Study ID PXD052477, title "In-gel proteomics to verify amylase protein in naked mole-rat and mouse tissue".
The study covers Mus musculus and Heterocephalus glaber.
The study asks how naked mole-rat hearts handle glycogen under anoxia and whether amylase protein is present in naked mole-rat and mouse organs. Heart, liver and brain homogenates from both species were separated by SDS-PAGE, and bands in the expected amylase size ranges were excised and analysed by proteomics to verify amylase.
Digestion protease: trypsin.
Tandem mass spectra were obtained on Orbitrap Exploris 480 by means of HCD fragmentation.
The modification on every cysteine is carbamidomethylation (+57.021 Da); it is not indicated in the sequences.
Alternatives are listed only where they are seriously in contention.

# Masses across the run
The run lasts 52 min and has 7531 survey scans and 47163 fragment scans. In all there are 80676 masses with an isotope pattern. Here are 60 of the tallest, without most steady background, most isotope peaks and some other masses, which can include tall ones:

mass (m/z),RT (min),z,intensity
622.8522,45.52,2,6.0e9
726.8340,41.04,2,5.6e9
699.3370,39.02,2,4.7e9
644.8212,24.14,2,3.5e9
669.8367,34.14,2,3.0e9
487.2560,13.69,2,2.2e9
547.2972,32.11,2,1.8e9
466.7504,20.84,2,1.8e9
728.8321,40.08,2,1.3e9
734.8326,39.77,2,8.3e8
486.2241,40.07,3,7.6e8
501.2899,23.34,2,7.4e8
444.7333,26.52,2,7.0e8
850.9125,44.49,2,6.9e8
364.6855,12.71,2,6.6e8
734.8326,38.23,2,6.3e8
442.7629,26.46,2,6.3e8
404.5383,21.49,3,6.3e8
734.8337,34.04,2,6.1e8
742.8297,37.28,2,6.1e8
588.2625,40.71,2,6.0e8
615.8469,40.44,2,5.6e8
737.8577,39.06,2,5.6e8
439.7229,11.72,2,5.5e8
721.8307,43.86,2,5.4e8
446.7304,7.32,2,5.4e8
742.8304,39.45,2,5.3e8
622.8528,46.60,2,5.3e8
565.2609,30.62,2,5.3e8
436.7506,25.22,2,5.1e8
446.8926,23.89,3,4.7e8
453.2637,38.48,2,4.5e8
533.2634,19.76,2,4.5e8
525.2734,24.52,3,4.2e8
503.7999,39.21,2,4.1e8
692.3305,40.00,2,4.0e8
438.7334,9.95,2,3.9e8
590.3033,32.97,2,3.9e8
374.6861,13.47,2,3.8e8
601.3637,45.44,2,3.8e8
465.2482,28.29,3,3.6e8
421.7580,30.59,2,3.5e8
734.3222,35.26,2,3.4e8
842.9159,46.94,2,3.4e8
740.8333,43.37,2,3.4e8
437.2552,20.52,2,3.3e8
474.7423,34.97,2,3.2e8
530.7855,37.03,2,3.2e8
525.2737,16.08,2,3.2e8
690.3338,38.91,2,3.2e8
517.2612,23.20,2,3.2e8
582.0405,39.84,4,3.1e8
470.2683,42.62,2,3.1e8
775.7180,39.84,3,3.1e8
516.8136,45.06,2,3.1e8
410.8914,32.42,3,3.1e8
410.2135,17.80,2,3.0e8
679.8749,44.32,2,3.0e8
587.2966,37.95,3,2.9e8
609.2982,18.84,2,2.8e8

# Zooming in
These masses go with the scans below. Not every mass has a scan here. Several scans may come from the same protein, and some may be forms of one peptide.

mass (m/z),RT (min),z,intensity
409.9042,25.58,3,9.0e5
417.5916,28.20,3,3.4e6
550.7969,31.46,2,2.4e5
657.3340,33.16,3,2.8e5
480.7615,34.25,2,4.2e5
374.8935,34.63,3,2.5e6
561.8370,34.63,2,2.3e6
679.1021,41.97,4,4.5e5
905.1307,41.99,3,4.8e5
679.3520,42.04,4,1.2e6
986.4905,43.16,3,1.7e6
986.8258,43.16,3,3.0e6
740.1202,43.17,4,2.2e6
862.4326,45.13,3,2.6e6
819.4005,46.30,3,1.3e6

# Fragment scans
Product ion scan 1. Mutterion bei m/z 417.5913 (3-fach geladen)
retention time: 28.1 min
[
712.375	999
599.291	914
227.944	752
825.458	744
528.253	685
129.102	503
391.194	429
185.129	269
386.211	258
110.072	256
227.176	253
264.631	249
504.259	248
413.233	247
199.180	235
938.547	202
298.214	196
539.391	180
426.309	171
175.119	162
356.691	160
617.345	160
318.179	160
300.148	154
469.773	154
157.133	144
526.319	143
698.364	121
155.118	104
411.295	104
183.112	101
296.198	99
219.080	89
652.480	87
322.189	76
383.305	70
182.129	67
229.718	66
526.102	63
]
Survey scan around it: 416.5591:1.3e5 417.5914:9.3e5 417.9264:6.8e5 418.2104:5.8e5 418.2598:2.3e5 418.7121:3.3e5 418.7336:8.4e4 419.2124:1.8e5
Identified fragments: immonium H 110.07 | int AL-28 157.13 | y1 175.12 | b2-18 182.13 | b2-17 183.11 | int AL 185.13 | int LI-28 199.18 | int LI 227.18 | y4(2+) 264.63 | b3-17 296.20 | int ALI 298.21 | y5(2+) 300.15 | int LAH 322.19 | y6(2+) 356.69 | y3 391.19 | int ALII 411.30 | y7(2+) 413.23 | b4 426.31 | y8(2+) 469.77 | y9(2+) 526.32 | y4 528.25 | b5 539.39 | y5 599.29 | b6 652.48 | y6 712.38 | y7 825.46 | y8 938.55
Best match: KALIILAHSER
Match probability: 99%
Other possibilities: -

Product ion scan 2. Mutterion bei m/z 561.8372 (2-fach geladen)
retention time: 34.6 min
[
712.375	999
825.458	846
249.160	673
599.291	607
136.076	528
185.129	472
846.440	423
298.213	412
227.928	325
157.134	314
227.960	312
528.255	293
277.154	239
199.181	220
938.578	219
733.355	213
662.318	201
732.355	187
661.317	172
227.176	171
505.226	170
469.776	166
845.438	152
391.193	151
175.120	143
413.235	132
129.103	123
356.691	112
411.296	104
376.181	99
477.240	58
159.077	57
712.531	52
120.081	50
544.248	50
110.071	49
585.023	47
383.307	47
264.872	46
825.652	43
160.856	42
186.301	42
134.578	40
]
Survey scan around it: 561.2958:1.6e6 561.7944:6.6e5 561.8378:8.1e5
Relative to scan 1, the neutral mass is about 128.09 Da lighter. The peaks in common include that scan's y3, y4, y5, y6, y6(2+), y7, y7(2+) and y8(2+). Shifted by that mass: scan 1's b4 to 298.21 (b3 here), b5 to 411.30 (b4 here).
Identified fragments: immonium H 110.07 | a2 157.13 | y1 175.12 | b2 185.13 | int LI-28 199.18 | int LI 227.18 | b3 298.21 | y6(2+) 356.69 | y3 391.19 | b4 411.30 | y7(2+) 413.24 | y8(2+) 469.78 | y4 528.26 | y5 599.29 | y6 712.38 | y7 825.46
Best match: ALIILAHSER
Match probability: 99%
Other possibilities: -

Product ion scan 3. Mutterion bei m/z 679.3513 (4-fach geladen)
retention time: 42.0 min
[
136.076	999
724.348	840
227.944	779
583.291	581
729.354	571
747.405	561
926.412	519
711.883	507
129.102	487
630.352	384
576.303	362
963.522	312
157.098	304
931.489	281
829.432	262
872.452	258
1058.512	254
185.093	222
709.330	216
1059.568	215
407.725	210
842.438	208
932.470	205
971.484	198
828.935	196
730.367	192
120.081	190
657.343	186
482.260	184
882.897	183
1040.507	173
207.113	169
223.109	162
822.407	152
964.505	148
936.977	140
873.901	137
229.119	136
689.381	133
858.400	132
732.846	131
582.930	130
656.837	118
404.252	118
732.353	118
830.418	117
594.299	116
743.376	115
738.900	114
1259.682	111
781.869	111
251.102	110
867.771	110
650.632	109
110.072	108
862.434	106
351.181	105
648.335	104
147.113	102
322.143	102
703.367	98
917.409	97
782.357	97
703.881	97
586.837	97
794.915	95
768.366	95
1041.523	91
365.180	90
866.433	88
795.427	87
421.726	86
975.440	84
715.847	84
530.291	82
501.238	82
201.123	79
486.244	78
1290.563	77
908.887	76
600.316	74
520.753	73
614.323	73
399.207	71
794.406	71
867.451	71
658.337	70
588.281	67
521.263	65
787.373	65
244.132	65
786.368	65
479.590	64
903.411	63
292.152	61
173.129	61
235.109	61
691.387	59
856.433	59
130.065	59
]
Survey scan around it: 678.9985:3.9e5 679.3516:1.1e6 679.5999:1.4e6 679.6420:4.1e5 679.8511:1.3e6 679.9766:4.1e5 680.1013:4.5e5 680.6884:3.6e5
Identified fragments: no assignments
Best match: not identified

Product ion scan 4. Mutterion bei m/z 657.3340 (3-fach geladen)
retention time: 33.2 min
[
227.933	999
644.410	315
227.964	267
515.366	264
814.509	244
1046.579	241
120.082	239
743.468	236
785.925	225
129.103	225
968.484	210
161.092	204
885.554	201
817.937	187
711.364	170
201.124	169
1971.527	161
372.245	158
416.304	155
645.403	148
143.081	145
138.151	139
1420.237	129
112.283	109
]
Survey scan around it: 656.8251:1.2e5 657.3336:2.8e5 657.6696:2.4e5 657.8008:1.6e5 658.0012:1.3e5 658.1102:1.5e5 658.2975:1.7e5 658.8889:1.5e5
Identified fragments: immonium F 120.08 | a2 161.09 | y6(2+) 372.25 | y3 416.30 | y4 515.37 | y5 644.41 | y6 743.47 | y14-64(2+) 785.93 | y7 814.51 | y14(2+) 817.94 | y8 885.55
Best match: TSFNCAM(ox)KEAAVEVLKR
Match probability: 90%
Other possibilities: -

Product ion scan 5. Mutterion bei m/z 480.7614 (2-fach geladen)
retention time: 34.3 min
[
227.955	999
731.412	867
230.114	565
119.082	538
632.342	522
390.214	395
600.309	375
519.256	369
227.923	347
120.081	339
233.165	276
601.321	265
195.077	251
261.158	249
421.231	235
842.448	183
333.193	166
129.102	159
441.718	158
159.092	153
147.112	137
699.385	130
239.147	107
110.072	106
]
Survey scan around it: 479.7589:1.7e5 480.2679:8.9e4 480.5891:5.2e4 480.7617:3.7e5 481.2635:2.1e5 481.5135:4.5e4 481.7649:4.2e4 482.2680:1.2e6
Identified fragments: y1-18 129.10 | y1 147.11 | immonium W 159.09 | b2 230.11 | y2 333.19 | y3 390.21 | y7-18(2+) 421.23 | y4 519.26 | y5 632.34 | y6 731.41 | y7-17 842.45
Best match: TQVLEGWK
Match probability: 99%
Other possibilities: -

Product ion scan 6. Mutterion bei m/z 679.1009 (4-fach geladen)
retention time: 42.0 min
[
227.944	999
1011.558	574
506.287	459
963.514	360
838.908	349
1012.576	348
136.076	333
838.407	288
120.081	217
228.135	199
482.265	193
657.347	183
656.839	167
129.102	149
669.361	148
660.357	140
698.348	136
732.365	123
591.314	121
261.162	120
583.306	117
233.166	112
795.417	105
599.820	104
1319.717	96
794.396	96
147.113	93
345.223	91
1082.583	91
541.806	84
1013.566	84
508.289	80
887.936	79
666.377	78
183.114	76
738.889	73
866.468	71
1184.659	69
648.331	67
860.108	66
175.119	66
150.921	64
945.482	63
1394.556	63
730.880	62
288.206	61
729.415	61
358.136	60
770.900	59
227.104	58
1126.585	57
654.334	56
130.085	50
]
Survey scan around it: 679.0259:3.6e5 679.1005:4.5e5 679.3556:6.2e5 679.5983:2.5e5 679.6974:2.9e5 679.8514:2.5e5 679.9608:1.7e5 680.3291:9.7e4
Identified fragments: immonium F 120.08 | y1-18 129.10 | y1-17 130.09 | immonium Y 136.08 | y1 147.11 | b2-17 227.10 | y9(2+) 482.27 | int PAETAL 583.31 | b11-17(2+) 591.31 | b11(2+) 599.82 | b12-17(2+) 648.33 | b12(2+) 656.84 | b12(2+) iso1 657.35 | y6 666.38 | b7 729.42 | b14(2+) 794.40 | y7 795.42 | y8 866.47 | y9 963.51 | y10 1126.59
Best match: KDITGTLKDPENFQYPAETALAYK
Match probability: 90%
Other possibilities: -

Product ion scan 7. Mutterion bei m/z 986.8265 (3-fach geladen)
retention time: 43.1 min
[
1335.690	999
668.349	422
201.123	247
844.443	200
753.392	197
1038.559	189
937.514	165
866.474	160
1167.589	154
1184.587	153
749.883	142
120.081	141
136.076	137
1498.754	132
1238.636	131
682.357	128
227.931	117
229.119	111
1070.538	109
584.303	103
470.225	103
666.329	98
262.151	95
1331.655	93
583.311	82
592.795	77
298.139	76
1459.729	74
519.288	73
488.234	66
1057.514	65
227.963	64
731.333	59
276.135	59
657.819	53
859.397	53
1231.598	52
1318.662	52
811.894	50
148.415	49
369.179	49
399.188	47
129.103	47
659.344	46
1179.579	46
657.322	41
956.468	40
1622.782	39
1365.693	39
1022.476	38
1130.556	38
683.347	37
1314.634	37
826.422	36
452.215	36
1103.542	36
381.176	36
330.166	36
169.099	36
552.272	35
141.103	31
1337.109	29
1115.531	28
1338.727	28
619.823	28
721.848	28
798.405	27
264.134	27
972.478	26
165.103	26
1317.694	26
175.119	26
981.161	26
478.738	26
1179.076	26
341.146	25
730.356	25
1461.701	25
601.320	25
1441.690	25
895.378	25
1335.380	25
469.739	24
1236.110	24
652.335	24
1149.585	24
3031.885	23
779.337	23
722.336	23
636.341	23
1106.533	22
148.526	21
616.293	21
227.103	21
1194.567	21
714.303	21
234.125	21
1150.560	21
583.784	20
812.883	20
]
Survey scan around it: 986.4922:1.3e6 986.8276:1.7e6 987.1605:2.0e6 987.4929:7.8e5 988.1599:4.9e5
Identified fragments: immonium F 120.08 | immonium Y 136.08 | int PA-28 141.10 | int PA 169.10 | y1 175.12 | a2 201.12 | int PE 227.10 | b2 229.12 | y2 262.15 | int FQ 276.14 | int PAE 298.14 | b3 330.17 | int PEN 341.15 | b4-18 369.18 | int PAET 399.19 | b5-18 470.23 | b5 488.23 | y4 519.29 | b6-18 583.31 | b11-18(2+) 583.78 | y10(2+) 584.30 | b11(2+) 592.80 | b6 601.32 | y11(2+) 619.82 | b12-18(2+) 657.32 | b12-17(2+) 657.82 | y12-18(2+) 659.34 | b12(2+) 666.33 | y12(2+) 668.35 | y5 682.36 | b13-17(2+) 721.85 | b13(2+) 730.36 | y13(2+) 749.88 | y6 753.39 | int PENFQY 779.34 | b14(2+) 811.89 | b8-18 826.42 | b8 844.44 | y7 866.47 | y8 937.51 | y9 1038.56 | y18(2+) 1057.51 | b10 1070.54 | y10-18 1149.59 | y10-17 1150.56 | y10 1167.59 | y20(2+) 1179.08 | y20(2+) iso1 1179.58 | b11 1184.59 | y11 1238.64 | y12-18 1317.69 | y12-17 1318.66 | b12 1331.66 | y12 1335.69 | b13-18 1441.69 | y13 1498.75 | b14 1622.78
Best match: DITGTLKDPENFQYPAETALAYKESR with an M+1 precursor
Match probability: 99%
Other possibilities: -

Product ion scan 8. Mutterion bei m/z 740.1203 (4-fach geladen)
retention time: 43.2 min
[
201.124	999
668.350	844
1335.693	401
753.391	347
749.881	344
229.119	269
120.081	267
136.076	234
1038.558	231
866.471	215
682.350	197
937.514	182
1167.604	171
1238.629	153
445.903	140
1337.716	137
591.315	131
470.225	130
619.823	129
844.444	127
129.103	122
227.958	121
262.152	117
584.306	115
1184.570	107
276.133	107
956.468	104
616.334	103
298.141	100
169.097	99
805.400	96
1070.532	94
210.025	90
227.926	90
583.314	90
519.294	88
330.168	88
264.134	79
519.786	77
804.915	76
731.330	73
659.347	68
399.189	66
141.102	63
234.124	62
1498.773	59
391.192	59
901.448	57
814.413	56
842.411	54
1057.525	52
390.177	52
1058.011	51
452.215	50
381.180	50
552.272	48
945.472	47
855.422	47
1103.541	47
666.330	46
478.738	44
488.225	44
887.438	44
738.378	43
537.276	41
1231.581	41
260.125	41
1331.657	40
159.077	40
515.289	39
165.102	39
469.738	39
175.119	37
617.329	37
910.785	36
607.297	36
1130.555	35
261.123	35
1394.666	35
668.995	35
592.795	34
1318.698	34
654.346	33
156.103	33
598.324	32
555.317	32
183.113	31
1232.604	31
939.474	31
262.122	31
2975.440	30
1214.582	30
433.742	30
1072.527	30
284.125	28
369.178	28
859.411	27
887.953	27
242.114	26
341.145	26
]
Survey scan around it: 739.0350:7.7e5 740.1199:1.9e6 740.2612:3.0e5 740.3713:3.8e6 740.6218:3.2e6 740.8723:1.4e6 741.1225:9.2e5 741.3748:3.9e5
Identified fragments: immonium F 120.08 | immonium Y 136.08 | int PA-28 141.10 | int TG 159.08 | int PA 169.10 | y1 175.12 | a2 201.12 | b2 229.12 | int NF-28 234.12 | int TGT-18 242.11 | int TGT 260.13 | int YP 261.12 | int NF 262.12 | y2 262.15 | int FQ 276.13 | int PAE 298.14 | b3 330.17 | int PEN 341.15 | b4-18 369.18 | int NFQ 390.18 | y3 391.19 | int PAET 399.19 | y7(2+) 433.74 | y12(3+) 445.90 | b5-18 470.23 | y4 519.29 | y9(2+) 519.79 | b6-18 583.31 | y10(2+) 584.31 | b11(2+) 592.80 | y11(2+) 619.82 | y12-18(2+) 659.35 | b12(2+) 666.33 | y12(2+) 668.35 | y5 682.35 | y13(2+) 749.88 | y6 753.39 | y14-18(2+) 804.92 | y14-17(2+) 805.40 | b8 844.44 | y7 866.47 | y15(2+) 887.44 | y8 937.51 | y9 1038.56 | y18(2+) 1057.53 | b10 1070.53 | y10 1167.60 | b11 1184.57 | y11 1238.63 | b12 1331.66 | y12 1335.69 | y13 1498.77
Best match: DITGTLKDPENFQYPAETALAYKESR
Match probability: 99%
Other possibilities: -

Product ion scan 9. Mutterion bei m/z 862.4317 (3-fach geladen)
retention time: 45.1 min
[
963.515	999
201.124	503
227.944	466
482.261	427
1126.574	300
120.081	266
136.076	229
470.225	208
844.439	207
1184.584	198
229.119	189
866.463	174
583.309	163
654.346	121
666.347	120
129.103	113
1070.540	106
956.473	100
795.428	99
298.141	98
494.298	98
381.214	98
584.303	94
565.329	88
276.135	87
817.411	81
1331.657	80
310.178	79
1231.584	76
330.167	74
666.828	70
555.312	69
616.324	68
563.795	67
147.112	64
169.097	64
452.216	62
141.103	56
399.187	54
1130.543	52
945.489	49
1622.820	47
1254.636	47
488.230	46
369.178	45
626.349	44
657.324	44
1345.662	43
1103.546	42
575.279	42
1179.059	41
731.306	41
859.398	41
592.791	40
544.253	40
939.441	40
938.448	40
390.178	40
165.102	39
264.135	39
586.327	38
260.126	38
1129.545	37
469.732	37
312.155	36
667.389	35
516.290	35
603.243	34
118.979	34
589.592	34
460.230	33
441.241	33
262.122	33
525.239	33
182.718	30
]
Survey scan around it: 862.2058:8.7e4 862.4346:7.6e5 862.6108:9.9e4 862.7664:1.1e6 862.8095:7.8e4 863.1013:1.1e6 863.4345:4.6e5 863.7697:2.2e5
Relative to scan 6, the neutral mass is about 128.10 Da lighter. Shared peaks include that scan's y1, y7, y8, y9, y9(2+) and y10. Moved by the same mass, divided by the ion's charge: scan 6's b12(2+) to 592.79 (b11(2+) here).
Identified fragments: immonium F 120.08 | y1-18 129.10 | immonium Y 136.08 | int PA-28 141.10 | y1 147.11 | int PA 169.10 | a2 201.12 | b2 229.12 | int TGT 260.13 | int FQ 276.14 | int PAE 298.14 | y2 310.18 | b3-18 312.16 | b3 330.17 | b4-18 369.18 | y3 381.21 | int NFQ 390.18 | int PAET 399.19 | b5-18 470.23 | y9(2+) 482.26 | b5 488.23 | y4 494.30 | y10(2+) 563.80 | y5 565.33 | b6-18 583.31 | b11(2+) 592.79 | b12-18(2+) 657.32 | y7 795.43 | b8 844.44 | y8 866.46 | y9 963.52 | b10 1070.54 | y10 1126.57 | b21-18(2+) 1129.55 | b11 1184.58 | y11 1254.64 | b12 1331.66
Best match: DITGTLKDPENFQYPAETALAYK
Match probability: 99%
Other possibilities: -

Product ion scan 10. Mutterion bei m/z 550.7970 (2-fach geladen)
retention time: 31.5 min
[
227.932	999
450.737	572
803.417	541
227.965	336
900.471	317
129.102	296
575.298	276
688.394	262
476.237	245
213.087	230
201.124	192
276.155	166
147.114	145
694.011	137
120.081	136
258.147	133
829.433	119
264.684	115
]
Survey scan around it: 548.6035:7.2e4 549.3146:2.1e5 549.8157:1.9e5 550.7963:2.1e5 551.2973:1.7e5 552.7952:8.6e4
Identified fragments: y1-18 129.10 | y1 147.11 | b2 201.12 | int PD 213.09 | y2-18 258.15 | y2 276.16 | y8(2+) 450.74 | y4 476.24 | y6 688.39 | y7 803.42 | y8 900.47
Best match: LSPDIVAEQ(deam)K
Match probability: 99%
Other possibilities: -

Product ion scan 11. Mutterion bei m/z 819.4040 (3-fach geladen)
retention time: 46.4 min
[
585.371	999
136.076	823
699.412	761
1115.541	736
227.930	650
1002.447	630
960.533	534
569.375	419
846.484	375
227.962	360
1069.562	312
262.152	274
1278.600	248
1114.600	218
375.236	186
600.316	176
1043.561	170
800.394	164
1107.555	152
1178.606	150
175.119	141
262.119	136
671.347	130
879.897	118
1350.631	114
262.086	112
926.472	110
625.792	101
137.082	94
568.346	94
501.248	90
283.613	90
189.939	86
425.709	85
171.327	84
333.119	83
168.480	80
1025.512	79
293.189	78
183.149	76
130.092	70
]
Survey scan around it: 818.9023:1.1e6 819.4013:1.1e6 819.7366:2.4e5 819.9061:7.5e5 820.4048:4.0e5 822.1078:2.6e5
Identified fragments: immonium Y 136.08 | y1 175.12 | int M(ox)N 262.09 | int NF 262.12 | y2 262.15 | y5(2+) 293.19 | y3 375.24 | b4 501.25 | y5-17 568.35 | y5 585.37 | b5 600.32 | b6 671.35 | y6 699.41 | b7 800.39 | y7 846.48 | y8 960.53 | b9 1002.45 | y9-64 1043.56 | y9 1107.56 | y10-64 1114.60 | b10 1115.54 | y10 1178.61 | b11 1278.60
Best match: KGWEVAESDLYAM(ox)NFNPIISR
Match probability: 99%
Other possibilities: -

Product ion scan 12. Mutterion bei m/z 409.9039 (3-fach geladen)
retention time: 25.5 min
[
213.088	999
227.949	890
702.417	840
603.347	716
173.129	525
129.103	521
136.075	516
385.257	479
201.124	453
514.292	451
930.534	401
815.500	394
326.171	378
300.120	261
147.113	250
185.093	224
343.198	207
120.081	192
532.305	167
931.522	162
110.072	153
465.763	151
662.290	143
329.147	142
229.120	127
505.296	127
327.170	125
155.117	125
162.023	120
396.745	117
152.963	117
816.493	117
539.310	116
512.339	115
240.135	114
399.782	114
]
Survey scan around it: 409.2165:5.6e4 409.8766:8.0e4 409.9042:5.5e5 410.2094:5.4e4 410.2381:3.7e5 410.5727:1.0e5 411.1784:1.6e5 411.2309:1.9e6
Relative to scan 10, this peptide measures about 127.11 Da heavier. Recurring here: that scan's b2 and y1. Shifted by that mass, divided by the ion's charge: scan 10's y4 to 603.35 (y5 here), y6 to 815.50 (y7 here), y7 to 930.53 (y8 here), y8(2+) to 514.29 (y9(2+) here).
Identified fragments: y1-18 129.10 | y1 147.11 | a2 173.13 | int SP 185.09 | b2 201.12 | int PD 213.09 | int DI 229.12 | int SPD 300.12 | int PDI 326.17 | int AEQ 329.15 | y6-17(2+) 343.20 | y3-18 385.26 | y8(2+) 465.76 | y9(2+) 514.29 | y4 532.31 | y5 603.35 | y6 702.42 | y7 815.50 | y8 930.53
Best match: LSPDIVAEQKK
Match probability: 99%
Other possibilities: -

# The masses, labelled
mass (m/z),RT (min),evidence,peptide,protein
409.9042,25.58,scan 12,LSPDIVAEQKK,NQO1
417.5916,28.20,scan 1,KALIILAHSER,NQO1
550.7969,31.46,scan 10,LSPDIVAEQ(deam)K,NQO1
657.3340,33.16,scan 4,TSFNCAM(ox)KEAAVEVLKR,NQO1
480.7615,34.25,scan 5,TQVLEGWK,NQO1
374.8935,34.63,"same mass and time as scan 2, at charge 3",ALIILAHSER,NQO1
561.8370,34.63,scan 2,ALIILAHSER,NQO1
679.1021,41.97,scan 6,KDITGTLKDPENFQYPAETALAYK,NQO1
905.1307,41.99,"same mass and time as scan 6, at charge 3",KDITGTLKDPENFQYPAETALAYK,NQO1
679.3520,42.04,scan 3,not assigned,-
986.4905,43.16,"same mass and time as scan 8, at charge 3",DITGTLKDPENFQYPAETALAYKESR,NQO1
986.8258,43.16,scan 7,DITGTLKDPENFQYPAETALAYKESR with an M+1 precursor,NQO1
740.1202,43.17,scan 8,DITGTLKDPENFQYPAETALAYKESR,NQO1
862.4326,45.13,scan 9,DITGTLKDPENFQYPAETALAYK,NQO1
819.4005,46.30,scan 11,KGWEVAESDLYAM(ox)NFNPIISR,NQO1

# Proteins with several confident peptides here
- Scans 1, 2, 4, 5, 6, 7, 8, 9, 10, 11 and 12: 10 peptides of NAD(P)H dehydrogenase [quinone] 1 (NQO1, A0A0P6JT15, Heterocephalus glaber). These scans cover residues 6-92 and 203-210 of its 275 residues.